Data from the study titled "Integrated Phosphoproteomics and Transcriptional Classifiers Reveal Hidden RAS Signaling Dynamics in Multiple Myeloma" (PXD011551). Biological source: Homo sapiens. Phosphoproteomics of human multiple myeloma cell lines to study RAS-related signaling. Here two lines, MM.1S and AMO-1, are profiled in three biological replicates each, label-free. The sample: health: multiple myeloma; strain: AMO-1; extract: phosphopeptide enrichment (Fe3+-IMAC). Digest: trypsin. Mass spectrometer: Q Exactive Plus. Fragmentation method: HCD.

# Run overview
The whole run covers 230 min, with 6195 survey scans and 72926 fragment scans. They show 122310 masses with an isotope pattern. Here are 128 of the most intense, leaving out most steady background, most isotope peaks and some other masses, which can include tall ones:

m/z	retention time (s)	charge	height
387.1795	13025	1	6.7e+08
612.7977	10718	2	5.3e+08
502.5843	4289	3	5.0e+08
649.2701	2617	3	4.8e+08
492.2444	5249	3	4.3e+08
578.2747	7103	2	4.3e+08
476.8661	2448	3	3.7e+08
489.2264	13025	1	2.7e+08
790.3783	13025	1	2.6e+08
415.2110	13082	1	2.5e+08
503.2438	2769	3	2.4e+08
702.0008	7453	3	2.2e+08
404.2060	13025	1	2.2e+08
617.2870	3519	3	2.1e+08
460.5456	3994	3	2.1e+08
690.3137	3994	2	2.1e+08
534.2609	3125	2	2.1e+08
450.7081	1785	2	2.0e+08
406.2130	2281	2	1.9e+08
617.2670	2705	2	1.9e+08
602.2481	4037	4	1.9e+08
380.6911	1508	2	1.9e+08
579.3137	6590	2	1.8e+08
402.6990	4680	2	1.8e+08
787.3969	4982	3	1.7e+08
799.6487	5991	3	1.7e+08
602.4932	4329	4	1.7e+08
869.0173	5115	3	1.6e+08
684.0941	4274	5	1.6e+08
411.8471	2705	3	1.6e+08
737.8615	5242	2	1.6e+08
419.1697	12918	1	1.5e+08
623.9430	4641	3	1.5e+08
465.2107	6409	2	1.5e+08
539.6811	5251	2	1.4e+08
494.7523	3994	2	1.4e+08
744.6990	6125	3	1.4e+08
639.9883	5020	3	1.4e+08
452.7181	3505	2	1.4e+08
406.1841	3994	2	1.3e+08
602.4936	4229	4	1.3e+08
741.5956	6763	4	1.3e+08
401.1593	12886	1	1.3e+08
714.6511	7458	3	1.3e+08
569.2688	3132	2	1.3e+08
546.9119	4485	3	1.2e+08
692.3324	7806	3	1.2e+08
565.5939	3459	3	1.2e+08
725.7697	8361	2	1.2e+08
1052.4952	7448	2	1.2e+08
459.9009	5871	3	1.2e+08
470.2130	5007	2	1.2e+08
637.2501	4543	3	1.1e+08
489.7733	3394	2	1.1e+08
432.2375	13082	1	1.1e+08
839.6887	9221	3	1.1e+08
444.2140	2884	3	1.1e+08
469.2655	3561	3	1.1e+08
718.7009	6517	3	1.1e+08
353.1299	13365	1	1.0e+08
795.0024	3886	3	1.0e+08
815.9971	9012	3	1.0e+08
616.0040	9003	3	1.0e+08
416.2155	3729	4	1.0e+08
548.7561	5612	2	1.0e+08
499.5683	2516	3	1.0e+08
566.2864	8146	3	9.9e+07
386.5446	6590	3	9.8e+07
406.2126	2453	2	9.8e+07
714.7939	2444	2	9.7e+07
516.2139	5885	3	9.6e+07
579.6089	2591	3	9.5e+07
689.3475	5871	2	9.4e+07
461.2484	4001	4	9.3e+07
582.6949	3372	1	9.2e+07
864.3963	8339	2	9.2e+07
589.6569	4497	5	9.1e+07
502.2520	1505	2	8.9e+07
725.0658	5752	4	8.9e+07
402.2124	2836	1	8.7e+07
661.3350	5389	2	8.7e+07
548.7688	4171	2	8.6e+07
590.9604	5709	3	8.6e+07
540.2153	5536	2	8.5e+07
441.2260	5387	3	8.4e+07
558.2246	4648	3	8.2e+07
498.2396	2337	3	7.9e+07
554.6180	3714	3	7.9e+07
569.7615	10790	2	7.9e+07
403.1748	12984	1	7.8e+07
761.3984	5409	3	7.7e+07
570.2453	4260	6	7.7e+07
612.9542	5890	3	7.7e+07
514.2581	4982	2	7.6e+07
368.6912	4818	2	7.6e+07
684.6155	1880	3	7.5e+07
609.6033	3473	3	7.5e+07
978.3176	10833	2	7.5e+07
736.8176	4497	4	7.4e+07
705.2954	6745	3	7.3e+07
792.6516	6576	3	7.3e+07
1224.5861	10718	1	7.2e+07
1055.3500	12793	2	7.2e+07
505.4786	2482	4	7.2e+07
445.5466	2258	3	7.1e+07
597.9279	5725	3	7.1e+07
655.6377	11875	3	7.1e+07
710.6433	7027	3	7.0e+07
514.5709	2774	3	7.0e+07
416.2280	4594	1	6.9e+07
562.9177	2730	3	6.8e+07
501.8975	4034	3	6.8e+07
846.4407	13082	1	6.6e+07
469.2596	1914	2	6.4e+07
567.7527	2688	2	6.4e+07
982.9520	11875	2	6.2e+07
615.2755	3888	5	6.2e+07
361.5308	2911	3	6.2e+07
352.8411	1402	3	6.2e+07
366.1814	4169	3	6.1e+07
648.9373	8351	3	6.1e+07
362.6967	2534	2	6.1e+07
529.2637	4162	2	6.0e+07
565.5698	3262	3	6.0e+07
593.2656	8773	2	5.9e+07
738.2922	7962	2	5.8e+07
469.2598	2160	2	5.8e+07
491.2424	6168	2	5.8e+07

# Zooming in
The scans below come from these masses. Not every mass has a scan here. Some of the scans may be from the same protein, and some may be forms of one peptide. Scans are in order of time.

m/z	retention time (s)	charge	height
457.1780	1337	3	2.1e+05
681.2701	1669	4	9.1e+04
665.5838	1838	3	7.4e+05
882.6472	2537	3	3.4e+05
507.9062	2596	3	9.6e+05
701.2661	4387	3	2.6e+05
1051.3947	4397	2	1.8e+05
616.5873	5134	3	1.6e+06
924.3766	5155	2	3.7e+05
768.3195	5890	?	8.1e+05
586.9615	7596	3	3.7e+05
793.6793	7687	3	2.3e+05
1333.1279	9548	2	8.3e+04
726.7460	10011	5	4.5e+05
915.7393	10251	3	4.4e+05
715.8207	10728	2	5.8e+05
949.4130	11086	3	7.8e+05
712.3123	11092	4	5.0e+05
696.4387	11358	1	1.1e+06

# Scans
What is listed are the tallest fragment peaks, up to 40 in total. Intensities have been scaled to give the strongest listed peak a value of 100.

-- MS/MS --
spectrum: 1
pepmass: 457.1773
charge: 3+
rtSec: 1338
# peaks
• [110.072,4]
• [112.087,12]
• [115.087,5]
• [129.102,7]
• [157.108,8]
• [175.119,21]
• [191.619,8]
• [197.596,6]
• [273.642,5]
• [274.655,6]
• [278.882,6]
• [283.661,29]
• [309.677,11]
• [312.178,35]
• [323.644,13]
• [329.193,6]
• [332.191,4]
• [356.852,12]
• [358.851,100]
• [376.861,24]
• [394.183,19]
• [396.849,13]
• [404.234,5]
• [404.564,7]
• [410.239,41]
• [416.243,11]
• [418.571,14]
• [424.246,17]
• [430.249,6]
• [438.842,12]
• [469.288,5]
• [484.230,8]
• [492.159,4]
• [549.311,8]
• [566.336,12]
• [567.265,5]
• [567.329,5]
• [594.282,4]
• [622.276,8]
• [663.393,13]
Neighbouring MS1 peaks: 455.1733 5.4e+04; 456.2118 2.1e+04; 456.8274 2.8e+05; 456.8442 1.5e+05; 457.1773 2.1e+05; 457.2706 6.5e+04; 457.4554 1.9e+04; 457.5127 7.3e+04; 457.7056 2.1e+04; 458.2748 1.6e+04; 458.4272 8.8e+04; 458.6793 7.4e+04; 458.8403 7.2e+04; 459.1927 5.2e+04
Peptide call: EGS(ph)RPMM(ox)GDHR selected as M+1
Estimated probability: 0.30
Competing matches: EGS(ph)RPM(ox)MGDHR selected as M+1, probability 0.15
Positional isomers that this scan does not fully resolve.
Source protein: Scaffold attachment factor B2 (SAFB2, Q14151), if the peptide is right
Fragments explained for the leading candidate: 175.119: y1+ | 312.178: y2+ | 484.230: y4+ | 157.108: y1-H2O+ | 567.265: y5-CH4SO+ | 492.159: b4-H2O+ | 110.072: immonium H | 112.087: immonium R-NH3

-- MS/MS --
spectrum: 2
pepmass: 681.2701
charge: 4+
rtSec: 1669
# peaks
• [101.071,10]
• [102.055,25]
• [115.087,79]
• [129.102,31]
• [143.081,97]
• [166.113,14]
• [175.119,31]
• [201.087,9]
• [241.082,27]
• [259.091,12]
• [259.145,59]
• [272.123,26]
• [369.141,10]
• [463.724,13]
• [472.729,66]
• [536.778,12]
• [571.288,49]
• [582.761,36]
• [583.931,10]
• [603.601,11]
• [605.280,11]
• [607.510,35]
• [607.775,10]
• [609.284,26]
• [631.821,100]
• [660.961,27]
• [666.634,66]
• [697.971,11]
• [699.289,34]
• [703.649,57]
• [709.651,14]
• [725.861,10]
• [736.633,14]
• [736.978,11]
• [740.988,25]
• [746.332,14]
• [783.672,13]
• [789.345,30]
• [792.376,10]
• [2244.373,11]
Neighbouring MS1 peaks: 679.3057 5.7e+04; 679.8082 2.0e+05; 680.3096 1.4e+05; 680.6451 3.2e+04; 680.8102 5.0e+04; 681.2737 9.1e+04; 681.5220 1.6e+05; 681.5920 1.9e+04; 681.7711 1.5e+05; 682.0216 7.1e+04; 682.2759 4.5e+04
Peptide call: AAEEQGDDQDS(ph)EKS(ph)KPAGSDGERR
Estimated probability: 0.90
Source protein: Heterogeneous nuclear ribonucleoprotein U-like protein 2 (HNRNPUL2, Q1KMD3)
Peaks accounted for: 175.119: y1+ | 166.113: y2++ | 259.145: y4++ | 472.729: y9++ | 536.778: y10++ | 143.081: b2+ | 272.123: b3+ | 463.724: y9-H2O++ | 571.288: y11-H3PO4++ | 115.087: a2+ | 101.071: immonium Q | 102.055: immonium E

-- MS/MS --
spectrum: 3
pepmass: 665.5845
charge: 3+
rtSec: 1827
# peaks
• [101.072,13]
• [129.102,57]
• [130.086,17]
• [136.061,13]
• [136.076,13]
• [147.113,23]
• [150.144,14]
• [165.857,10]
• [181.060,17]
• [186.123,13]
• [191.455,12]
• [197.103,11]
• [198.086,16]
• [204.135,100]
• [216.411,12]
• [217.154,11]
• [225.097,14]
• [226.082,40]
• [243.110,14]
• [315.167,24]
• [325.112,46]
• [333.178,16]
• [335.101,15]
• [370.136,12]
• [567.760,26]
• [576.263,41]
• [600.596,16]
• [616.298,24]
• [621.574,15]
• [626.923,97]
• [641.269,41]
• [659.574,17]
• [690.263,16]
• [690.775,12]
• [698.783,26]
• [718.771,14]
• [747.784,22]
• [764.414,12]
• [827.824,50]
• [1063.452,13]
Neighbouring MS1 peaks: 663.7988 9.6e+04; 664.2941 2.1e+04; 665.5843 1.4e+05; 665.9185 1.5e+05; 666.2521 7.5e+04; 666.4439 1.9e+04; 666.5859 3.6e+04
Peptide call: QNGSNDS(ph)DRYSDNEEGK
Estimated probability: 0.55
Competing matches: QNGSNDSDRYS(ph)DNEEGK, probability 0.35
Positional isomers that this scan does not fully resolve.
Source protein: Lamina-associated polypeptide 2, isoform alpha (TMPO, P42166)
Fragments explained for the leading candidate: 147.113: y1+ | 204.135: y2+ | 333.178: y3+ | 576.263: y5+ | 690.263: y11++ | 747.784: y12++ | 243.110: b2+ | 129.102: y1-H2O+ | 130.086: y1-NH3+ | 186.123: y2-H2O+ | 315.167: y3-H2O+ | 641.269: y11-H3PO4++ | 698.783: y12-H3PO4++ | 827.824: y15-H3PO4++ | 225.097: b2-H2O+ | 226.082: b2-NH3+ | 370.136: b4-NH3+ | 101.072: a1+ | 659.574: precursor-H2O+++ | 136.076: immonium Y

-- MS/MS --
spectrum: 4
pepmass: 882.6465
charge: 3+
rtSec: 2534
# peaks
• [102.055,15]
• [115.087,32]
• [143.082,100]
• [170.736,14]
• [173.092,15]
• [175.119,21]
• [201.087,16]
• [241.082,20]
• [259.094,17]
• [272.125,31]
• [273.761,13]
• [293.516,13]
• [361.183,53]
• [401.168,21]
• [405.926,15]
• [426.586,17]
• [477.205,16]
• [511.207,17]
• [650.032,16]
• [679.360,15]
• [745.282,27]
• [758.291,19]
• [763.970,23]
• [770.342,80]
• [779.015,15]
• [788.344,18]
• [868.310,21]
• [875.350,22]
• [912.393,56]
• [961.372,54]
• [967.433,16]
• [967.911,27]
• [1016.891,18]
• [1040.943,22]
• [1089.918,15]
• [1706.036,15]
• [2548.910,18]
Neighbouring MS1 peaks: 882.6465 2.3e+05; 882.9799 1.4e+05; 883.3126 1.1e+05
Relative to scan 2, the neutral mass is about 76.13 Da lighter. Shared peaks include scan 2's b2+, b3+ and y1+.
Peptide call: AAEEQGDDQDS(ph)EKS(ph)KPAGS(ph)DGER
Estimated probability: 0.85
Source protein: Heterogeneous nuclear ribonucleoprotein U-like protein 2 (HNRNPUL2, Q1KMD3)
Peaks accounted for: 175.119: y1+ | 361.183: y3+ | 143.082: b2+ | 272.125: b3+ | 401.168: b4+ | 770.342: y8-H3PO4+ | 745.282: y13-H3PO4++ | 115.087: a2+ | 173.092: int. AE-CO | 201.087: int. AE | 241.082: int. EE-H2O | 259.094: int. EE | 102.055: immonium E

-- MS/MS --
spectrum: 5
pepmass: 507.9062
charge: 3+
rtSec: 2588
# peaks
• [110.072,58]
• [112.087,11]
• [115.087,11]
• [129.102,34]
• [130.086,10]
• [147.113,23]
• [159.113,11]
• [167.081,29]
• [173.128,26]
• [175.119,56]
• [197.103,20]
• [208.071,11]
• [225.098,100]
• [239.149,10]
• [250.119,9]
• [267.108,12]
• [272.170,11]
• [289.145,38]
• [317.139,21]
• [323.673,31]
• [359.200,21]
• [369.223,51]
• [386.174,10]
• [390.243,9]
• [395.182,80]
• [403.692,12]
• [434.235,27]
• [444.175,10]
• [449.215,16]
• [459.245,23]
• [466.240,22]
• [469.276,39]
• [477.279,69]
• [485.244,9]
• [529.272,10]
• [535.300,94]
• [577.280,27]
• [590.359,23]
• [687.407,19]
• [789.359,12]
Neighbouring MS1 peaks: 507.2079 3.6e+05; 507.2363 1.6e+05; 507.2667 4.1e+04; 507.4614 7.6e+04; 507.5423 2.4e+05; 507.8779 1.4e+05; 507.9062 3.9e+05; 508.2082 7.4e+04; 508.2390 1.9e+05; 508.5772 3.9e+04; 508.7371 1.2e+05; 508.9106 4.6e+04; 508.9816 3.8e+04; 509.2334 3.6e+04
Peptide call: SHISDQS(ph)PLSSKR
Estimated probability: 0.85
Competing matches: SHIS(ph)DQSPLSSKR, probability 0.15
Positional isomers that this scan does not fully resolve.
Source protein: Lamina-associated polypeptide 2, isoform alpha (TMPO, P42166)
Fragments explained for the leading candidate: 175.119: y1+ | 390.243: y3+ | 477.279: y4+ | 590.359: y5+ | 687.407: y6+ | 225.098: b2+ | 197.103: a2+ | 110.072: immonium H | 112.087: immonium R-NH3

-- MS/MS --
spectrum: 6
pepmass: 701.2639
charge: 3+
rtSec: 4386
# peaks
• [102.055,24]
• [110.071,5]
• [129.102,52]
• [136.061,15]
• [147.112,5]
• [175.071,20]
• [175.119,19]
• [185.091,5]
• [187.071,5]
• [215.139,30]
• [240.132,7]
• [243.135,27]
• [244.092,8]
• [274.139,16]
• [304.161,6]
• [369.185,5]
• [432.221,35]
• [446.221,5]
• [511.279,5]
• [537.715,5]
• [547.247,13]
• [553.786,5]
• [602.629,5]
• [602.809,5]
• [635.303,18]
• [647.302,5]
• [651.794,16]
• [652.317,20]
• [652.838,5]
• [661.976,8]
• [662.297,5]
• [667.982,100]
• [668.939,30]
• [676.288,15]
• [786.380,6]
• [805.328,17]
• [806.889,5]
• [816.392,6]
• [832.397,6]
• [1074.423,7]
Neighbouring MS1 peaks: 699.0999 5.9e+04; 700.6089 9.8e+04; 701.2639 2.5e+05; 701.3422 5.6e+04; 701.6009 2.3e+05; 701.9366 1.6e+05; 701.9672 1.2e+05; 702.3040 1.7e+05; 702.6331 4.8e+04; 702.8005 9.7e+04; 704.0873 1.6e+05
Peptide call: LESGGGGEGGEGT(ph)EEEDGAER
Estimated probability: 0.80
Competing matches: LES(ph)GGGGEGGEGTEEEDGAER, probability 0.05
Positional isomers that this scan does not fully resolve.
Source protein: Protein arginine N-methyltransferase 6 (PRMT6, Q96LA8)
Fragments explained for the leading candidate: 175.119: y1+ | 304.161: y2+ | 432.221: y4+ | 547.247: y5+ | 676.288: y6+ | 805.328: y7+ | 243.135: b2+ | 1074.423: y10-H3PO4+ | 537.715: y10-H3PO4++ | 215.139: a2+ | 244.092: int. GGE | 102.055: immonium E

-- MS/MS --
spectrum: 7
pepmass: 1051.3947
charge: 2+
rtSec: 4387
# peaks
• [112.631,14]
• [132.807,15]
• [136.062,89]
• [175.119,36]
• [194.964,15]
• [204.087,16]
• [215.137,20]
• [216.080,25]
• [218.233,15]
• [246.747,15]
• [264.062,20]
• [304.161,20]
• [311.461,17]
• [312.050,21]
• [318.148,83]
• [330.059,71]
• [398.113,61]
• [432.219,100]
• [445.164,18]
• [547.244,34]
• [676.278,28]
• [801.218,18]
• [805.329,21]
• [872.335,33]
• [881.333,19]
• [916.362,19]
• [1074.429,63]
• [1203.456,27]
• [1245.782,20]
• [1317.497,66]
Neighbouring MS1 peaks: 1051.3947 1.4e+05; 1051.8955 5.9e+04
Peptide call: LESGGGGEGGEGT(ph)EEEDGAER
Estimated probability: 0.99
Source protein: Protein arginine N-methyltransferase 6 (PRMT6, Q96LA8)
Peaks accounted for: 175.119: y1+ | 304.161: y2+ | 432.219: y4+ | 547.244: y5+ | 676.278: y6+ | 805.329: y7+ | 916.362: y8-H2O+ | 1074.429: y10-H3PO4+ | 881.333: y19-H3PO4++ | 215.137: a2+

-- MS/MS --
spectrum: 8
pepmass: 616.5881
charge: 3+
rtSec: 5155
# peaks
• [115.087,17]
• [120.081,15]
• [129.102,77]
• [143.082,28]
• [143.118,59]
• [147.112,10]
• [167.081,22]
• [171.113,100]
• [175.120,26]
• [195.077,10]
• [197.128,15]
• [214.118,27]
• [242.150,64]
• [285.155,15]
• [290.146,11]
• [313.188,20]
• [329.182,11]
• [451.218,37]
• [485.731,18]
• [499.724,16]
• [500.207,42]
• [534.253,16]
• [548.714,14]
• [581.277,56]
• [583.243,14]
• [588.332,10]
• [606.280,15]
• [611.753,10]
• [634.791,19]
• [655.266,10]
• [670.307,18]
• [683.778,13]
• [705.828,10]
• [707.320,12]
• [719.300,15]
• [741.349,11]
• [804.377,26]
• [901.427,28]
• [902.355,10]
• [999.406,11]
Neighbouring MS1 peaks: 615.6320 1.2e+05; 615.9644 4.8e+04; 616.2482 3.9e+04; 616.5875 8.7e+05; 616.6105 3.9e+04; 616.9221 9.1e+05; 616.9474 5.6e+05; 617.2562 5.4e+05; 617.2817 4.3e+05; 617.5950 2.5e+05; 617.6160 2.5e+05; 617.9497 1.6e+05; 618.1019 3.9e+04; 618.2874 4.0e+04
Peptide call: VAAAAGSGPS(ph)PPGS(ph)PGHDR
Estimated probability: 0.99
Source protein: Phosphatidylinositol 4-kinase type 2-alpha (PI4K2A, Q9BTU6)
Peaks accounted for: 175.120: y1+ | 290.146: y2+ | 581.277: y5+ | 902.355: y8+ | 999.406: y9+ | 500.207: y9++ | 171.113: b2+ | 242.150: b3+ | 313.188: b4+ | 707.320: y7-H3PO4+ | 804.377: y8-H3PO4+ | 901.427: y9-H3PO4+ | 451.218: y9-H3PO4++ | 583.243: y11-H3PO4++ | 611.753: y12-H3PO4++ | 655.266: y13-H3PO4++ | 683.778: y14-H3PO4++ | 719.300: y15-H3PO4++ | 143.118: a2+ | 115.087: int. AA-CO | 143.082: int. AA | 214.118: int. AAA | 285.155: int. AAAA

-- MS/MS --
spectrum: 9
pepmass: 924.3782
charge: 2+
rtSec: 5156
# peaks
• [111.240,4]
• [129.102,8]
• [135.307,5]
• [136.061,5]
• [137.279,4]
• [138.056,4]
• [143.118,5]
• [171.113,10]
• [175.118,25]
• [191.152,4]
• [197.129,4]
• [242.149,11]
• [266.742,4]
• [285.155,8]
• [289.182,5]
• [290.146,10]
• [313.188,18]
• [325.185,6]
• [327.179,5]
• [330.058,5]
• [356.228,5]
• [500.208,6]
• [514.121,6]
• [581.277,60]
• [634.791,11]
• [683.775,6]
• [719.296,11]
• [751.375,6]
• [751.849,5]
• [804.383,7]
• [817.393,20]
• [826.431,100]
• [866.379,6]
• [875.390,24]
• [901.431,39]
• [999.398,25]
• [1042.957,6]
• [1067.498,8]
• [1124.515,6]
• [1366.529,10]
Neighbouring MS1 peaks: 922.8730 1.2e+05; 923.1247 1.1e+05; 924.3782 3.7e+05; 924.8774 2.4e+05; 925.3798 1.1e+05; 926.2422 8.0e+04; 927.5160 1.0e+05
The same neutral mass as scan 8, in a different charge state and at about the same time. Shared peaks include that scan's b2+, b3+, b4+, y1+, y2+, y5+, y9+ and y9++.
Peptide call: VAAAAGSGPS(ph)PPGS(ph)PGHDR
Estimated probability: 0.95
Competing matches: VAAAAGS(ph)GPSPPGS(ph)PGHDR, probability 0.05
Positional isomers that this scan does not fully resolve.
Source protein: Phosphatidylinositol 4-kinase type 2-alpha (PI4K2A, Q9BTU6)
Fragments explained for the leading candidate: 175.118: y1+ | 290.146: y2+ | 581.277: y5+ | 999.398: y9+ | 500.208: y9++ | 171.113: b2+ | 242.149: b3+ | 313.188: b4+ | 804.383: y8-H3PO4+ | 901.431: y9-H3PO4+ | 1366.529: y14-H3PO4+ | 683.775: y14-H3PO4++ | 719.296: y15-H3PO4++ | 751.375: b10-H3PO4+ | 143.118: a2+ | 875.390: precursor-H3PO4++ | 285.155: int. AAAA

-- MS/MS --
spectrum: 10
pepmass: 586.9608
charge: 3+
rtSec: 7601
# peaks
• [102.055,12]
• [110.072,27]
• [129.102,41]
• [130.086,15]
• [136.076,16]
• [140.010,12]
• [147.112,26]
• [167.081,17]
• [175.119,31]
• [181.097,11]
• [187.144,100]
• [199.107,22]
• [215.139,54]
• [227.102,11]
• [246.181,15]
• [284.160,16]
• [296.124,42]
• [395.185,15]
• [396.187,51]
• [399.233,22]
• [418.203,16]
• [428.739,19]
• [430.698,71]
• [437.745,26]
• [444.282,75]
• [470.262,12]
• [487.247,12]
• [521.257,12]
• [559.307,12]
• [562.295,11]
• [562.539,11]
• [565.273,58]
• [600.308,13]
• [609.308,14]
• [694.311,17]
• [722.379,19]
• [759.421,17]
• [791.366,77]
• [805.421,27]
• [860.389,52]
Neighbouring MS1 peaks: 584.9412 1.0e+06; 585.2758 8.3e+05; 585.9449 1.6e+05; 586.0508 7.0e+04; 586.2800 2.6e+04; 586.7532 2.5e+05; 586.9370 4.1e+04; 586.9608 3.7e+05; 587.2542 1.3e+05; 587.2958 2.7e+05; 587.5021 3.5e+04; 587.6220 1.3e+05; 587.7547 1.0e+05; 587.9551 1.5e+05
Peptide call: LERPPET(ph)PTVDPTVK
Estimated probability: 0.99
Source protein: Chromodomain-helicase-DNA-binding protein 4 (CHD4, Q14839)
Peaks accounted for: 147.112: y1+ | 246.181: y2+ | 444.282: y4+ | 559.307: y5+ | 759.421: y7+ | 428.739: y8++ | 399.233: b3+ | 722.379: b6+ | 129.102: y1-H2O+ | 130.086: y1-NH3+ | 470.262: y9-H3PO4++ | 805.421: b7-H3PO4+ | 609.308: b11-H3PO4++ | 215.139: a2+ | 102.055: immonium E

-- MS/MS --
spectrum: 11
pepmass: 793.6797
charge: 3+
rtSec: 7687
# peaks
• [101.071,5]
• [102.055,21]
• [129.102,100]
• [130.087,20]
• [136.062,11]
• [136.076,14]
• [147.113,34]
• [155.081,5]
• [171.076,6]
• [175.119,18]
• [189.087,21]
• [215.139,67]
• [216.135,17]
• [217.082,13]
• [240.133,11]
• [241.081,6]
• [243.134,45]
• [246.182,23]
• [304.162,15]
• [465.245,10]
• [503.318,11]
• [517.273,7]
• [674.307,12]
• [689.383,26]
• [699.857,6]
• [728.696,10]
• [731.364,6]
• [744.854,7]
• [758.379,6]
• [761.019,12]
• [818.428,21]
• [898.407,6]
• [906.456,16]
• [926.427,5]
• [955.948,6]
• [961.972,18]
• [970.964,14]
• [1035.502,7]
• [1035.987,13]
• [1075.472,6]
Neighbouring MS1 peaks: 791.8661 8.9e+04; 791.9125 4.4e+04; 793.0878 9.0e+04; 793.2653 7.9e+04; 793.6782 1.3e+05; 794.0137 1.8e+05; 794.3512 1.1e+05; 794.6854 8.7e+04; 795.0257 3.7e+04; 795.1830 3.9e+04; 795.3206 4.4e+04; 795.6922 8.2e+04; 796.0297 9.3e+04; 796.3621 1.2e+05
Peptide call: IEENS(ph)LKEEES(ph)IEGEKEVK
Estimated probability: 0.90
Source protein: Chromodomain-helicase-DNA-binding protein 4 (CHD4, Q14839)
Peaks accounted for: 147.113: y1+ | 246.182: y2+ | 503.318: y4+ | 689.383: y6+ | 818.428: y7+ | 243.134: b2+ | 129.102: y1-H2O+ | 130.087: y1-NH3+ | 758.379: y13-H3PO4++ | 215.139: a2+ | 761.019: precursor-H3PO4+++ | 102.055: immonium E

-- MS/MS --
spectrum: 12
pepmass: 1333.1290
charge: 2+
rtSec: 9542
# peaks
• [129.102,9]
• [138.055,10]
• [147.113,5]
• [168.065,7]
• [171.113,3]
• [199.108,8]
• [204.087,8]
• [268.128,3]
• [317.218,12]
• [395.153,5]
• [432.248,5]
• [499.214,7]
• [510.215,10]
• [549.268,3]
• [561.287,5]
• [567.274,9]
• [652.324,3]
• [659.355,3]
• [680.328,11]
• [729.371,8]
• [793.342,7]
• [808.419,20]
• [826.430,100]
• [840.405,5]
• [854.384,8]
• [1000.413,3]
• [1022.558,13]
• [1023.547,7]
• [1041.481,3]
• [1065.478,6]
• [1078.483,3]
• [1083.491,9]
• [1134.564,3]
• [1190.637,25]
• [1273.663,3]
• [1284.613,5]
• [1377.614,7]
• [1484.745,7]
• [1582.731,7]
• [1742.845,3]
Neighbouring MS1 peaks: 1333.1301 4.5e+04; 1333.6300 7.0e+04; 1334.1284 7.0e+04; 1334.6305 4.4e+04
Peptide call: TPTPSTPGDTQPNT(ph)PAPVPPAEDGIK
Estimated probability: 0.99
Source protein: Chromodomain-helicase-DNA-binding protein 4 (CHD4, Q14839)
Peaks accounted for: 147.113: y1+ | 317.218: y3+ | 432.248: y4+ | 561.287: y5+ | 729.371: y7+ | 826.430: y8+ | 1022.558: y10+ | 1190.637: y12+ | 1582.731: y15+ | 199.108: b2+ | 854.384: b9+ | 1083.491: b11+ | 129.102: y1-H2O+ | 808.419: y8-H2O+ | 1273.663: y13-H3PO4+ | 1134.564: y23-H3PO4++ | 567.274: b6-H2O+ | 1065.478: b11-H2O+ | 1377.614: b14-H3PO4+ | 171.113: a2+ | 499.214: int. PGDTQ | 510.215: int. PPAED

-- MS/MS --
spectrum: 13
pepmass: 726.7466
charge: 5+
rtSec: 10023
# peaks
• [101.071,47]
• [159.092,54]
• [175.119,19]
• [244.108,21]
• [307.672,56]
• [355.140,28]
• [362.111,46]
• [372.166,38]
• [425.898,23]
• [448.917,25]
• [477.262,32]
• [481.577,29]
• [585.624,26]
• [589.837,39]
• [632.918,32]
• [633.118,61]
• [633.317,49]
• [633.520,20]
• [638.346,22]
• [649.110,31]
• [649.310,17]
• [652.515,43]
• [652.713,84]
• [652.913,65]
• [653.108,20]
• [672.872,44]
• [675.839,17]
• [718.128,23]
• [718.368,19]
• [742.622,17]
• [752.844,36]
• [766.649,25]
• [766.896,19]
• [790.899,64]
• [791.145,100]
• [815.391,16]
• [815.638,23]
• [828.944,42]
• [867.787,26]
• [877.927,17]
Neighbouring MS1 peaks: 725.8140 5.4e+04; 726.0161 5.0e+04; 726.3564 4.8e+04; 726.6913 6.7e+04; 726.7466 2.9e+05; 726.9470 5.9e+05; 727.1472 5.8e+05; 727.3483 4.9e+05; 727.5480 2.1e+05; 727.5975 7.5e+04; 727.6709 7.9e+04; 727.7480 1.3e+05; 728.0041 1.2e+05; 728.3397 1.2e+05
Peptide call: WGQPPS(ph)PTPVPRPPDADPNTPS(ph)PKPLEGRPER
Estimated probability: 0.55
Competing matches: WGQPPSPT(ph)PVPRPPDADPNTPS(ph)PKPLEGRPER, probability 0.30
Positional isomers that this scan does not fully resolve.
Source protein: Chromodomain-helicase-DNA-binding protein 4 (CHD4, Q14839)
Fragments explained for the leading candidate: 175.119: y1+ | 307.672: y5++ | 477.262: y8++ | 589.837: y10++ | 481.577: y12+++ | 877.927: y15++ | 585.624: y15+++ | 652.515: y29^5 | 244.108: b2+ | 372.166: b3+ | 672.872: y12-H3PO4++ | 828.944: y15-H3PO4++ | 355.140: b3-NH3+ | 362.111: int. PPS(ph) | 101.071: immonium Q | 159.092: immonium W | 652.713: y29^5 M+1 | 652.913: y29^5 M+2 | 653.108: y29^5 M+3

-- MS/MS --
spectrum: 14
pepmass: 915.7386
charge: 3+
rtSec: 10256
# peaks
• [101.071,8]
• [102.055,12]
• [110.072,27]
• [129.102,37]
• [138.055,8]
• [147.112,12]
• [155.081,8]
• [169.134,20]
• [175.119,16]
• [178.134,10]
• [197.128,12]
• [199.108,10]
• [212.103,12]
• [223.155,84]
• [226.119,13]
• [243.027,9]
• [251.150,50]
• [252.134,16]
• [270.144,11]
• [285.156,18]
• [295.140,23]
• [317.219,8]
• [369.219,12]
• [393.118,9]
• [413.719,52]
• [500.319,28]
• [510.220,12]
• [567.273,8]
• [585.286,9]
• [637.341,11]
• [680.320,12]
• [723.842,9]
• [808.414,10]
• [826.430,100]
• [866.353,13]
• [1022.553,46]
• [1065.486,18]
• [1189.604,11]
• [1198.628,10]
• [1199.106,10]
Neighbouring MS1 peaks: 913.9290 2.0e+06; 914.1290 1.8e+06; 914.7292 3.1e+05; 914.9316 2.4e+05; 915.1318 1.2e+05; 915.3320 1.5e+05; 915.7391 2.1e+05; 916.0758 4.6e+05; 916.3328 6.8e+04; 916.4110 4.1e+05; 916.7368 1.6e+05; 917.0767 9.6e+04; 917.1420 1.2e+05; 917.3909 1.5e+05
Compared with scan 12, this peptide measures about 79.95 Da heavier. Recurring here: scan 12's b2+, y1+, y3+, y8+ and y10+.
Peptide call: TPTPSTPGDT(ph)QPNT(ph)PAPVPPAEDGIK
Estimated probability: 0.55
Competing matches: TPT(ph)PSTPGDTQPNT(ph)PAPVPPAEDGIK, probability 0.15; TPTPST(ph)PGDTQPNT(ph)PAPVPPAEDGIK, probability 0.10; TPTPS(ph)TPGDTQPNT(ph)PAPVPPAEDGIK, probability 0.05
Positional isomers that this scan does not fully resolve.
Source protein: Chromodomain-helicase-DNA-binding protein 4 (CHD4, Q14839)
Fragments explained for the leading candidate: 147.112: y1+ | 317.219: y3+ | 826.430: y8+ | 413.719: y8++ | 1022.553: y10+ | 199.108: b2+ | 585.286: b6+ | 129.102: y1-H2O+ | 808.414: y8-H2O+ | 637.341: y13-H3PO4++ | 567.273: b6-H2O+ | 1065.486: b11-H3PO4+ | 393.118: int. PNT(ph) | 510.220: int. PPAED | 101.071: immonium Q | 102.055: immonium E

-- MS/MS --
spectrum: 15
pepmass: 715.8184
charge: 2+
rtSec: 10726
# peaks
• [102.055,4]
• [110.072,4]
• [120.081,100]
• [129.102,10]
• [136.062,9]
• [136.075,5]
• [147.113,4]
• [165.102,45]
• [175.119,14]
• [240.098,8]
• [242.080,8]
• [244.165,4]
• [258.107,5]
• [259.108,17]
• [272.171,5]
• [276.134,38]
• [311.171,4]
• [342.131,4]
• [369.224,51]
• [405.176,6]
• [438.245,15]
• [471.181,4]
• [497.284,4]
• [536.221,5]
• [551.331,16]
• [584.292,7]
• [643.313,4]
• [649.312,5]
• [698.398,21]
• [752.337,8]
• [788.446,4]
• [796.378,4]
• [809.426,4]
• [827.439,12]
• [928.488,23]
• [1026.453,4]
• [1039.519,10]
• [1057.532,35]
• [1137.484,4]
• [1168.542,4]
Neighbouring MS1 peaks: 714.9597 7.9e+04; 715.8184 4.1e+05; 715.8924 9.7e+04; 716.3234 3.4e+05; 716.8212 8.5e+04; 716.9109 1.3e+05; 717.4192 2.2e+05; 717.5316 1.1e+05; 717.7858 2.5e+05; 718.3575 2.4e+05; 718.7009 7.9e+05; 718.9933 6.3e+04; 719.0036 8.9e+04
Peptide call: FQETEFLS(ph)PPR
Estimated probability: 0.90
Source protein: Lamina-associated polypeptide 2, isoform alpha (TMPO, P42166)
Peaks accounted for: 175.119: y1+ | 272.171: y2+ | 369.224: y3+ | 536.221: y4+ | 649.312: y5+ | 796.378: y6+ | 1026.453: y8+ | 276.134: b2+ | 405.176: b3+ | 438.245: y4-H3PO4+ | 551.331: y5-H3PO4+ | 698.398: y6-H3PO4+ | 827.439: y7-H3PO4+ | 928.488: y8-H3PO4+ | 1057.532: y9-H3PO4+ | 1137.484: y9-H2O+ | 259.108: b2-NH3+ | 240.098: int. QE-H2O | 258.107: int. QE | 102.055: immonium E | 120.081: immonium F

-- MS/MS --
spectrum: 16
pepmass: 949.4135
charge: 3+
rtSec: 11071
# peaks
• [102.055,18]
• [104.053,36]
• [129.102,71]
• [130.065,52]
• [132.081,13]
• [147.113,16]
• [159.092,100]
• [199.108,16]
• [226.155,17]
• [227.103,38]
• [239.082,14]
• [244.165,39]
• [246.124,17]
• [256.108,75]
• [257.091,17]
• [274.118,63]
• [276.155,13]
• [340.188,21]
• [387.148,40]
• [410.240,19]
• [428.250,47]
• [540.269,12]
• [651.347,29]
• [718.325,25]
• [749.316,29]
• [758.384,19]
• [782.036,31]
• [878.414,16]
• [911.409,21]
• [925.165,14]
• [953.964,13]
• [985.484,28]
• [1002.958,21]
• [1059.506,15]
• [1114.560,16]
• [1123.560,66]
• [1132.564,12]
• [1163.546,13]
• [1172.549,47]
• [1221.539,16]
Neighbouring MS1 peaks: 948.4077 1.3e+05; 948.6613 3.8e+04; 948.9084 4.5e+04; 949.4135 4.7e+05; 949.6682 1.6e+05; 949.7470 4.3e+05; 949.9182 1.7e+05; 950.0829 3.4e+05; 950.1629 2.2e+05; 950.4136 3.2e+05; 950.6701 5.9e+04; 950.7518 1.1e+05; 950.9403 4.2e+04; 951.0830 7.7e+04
Peptide call: WSMPELAEVEENKKMS(ph)QPGS(ph)PSPK
Estimated probability: 0.85
Source protein: Chromodomain-helicase-DNA-binding protein 4 (CHD4, Q14839)
Peaks accounted for: 147.113: y1+ | 244.165: y2+ | 428.250: y4+ | 749.316: y7+ | 1221.539: y21++ | 274.118: b2+ | 129.102: y1-H2O+ | 226.155: y2-H2O+ | 410.240: y4-H2O+ | 651.347: y7-H3PO4+ | 1002.958: y18-H3PO4++ | 1059.506: y19-H3PO4++ | 256.108: b2-H2O+ | 387.148: b3-H2O+ | 246.124: a2+ | 199.108: int. PE-CO | 227.103: int. PE | 340.188: int. PEL | 540.269: int. PELAE | 102.055: immonium E | 104.053: immonium M | 159.092: immonium W

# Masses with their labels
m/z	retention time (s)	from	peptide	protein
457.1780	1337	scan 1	EGS(ph)RPMM(ox)GDHR selected as M+1 (only a guess)	SAFB2, if the peptide is right
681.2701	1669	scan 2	AAEEQGDDQDS(ph)EKS(ph)KPAGSDGERR	HNRNPUL2
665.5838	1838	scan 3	QNGSNDS(ph)DRYSDNEEGK (site uncertain)	TMPO
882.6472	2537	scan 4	AAEEQGDDQDS(ph)EKS(ph)KPAGS(ph)DGER	HNRNPUL2
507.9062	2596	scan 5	SHISDQS(ph)PLSSKR (site uncertain)	TMPO
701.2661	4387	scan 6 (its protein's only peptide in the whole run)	LESGGGGEGGEGT(ph)EEEDGAER (site uncertain)	PRMT6 (rests on one peptide)
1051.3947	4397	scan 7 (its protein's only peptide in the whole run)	LESGGGGEGGEGT(ph)EEEDGAER	PRMT6 (rests on one peptide)
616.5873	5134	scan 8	VAAAAGSGPS(ph)PPGS(ph)PGHDR	PI4K2A
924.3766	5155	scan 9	VAAAAGSGPS(ph)PPGS(ph)PGHDR (site uncertain)	PI4K2A
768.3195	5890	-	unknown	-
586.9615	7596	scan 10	LERPPET(ph)PTVDPTVK	CHD4
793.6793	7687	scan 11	IEENS(ph)LKEEES(ph)IEGEKEVK	CHD4
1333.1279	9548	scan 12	TPTPSTPGDTQPNT(ph)PAPVPPAEDGIK	CHD4
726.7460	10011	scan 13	WGQPPS(ph)PTPVPRPPDADPNTPS(ph)PKPLEGRPER (site uncertain)	CHD4
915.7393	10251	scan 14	TPTPSTPGDT(ph)QPNT(ph)PAPVPPAEDGIK (site uncertain)	CHD4
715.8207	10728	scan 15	FQETEFLS(ph)PPR	TMPO
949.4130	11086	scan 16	WSMPELAEVEENKKMS(ph)QPGS(ph)PSPK	CHD4
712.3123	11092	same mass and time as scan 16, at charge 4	WSMPELAEVEENKKMS(ph)QPGS(ph)PSPK	CHD4
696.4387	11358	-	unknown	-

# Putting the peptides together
- Scans 2 and 4: 2 peptides of Heterogeneous nuclear ribonucleoprotein U-like protein 2 (HNRNPUL2, Q1KMD3). These scans cover residues 175-198 of its 747 residues.
- Scans 3, 5 and 15: 3 peptides of Lamina-associated polypeptide 2, isoform alpha (TMPO, P42166). These scans cover residues 174-190, 345-357 and 417-427 of its 694 residues.
- Scans 10, 11, 12, 13, 14 and 16: 5 peptides of Chromodomain-helicase-DNA-binding protein 4 (CHD4, Q14839). These scans cover residues 510-541, 697-711 and 1516-1584 of its 1912 residues.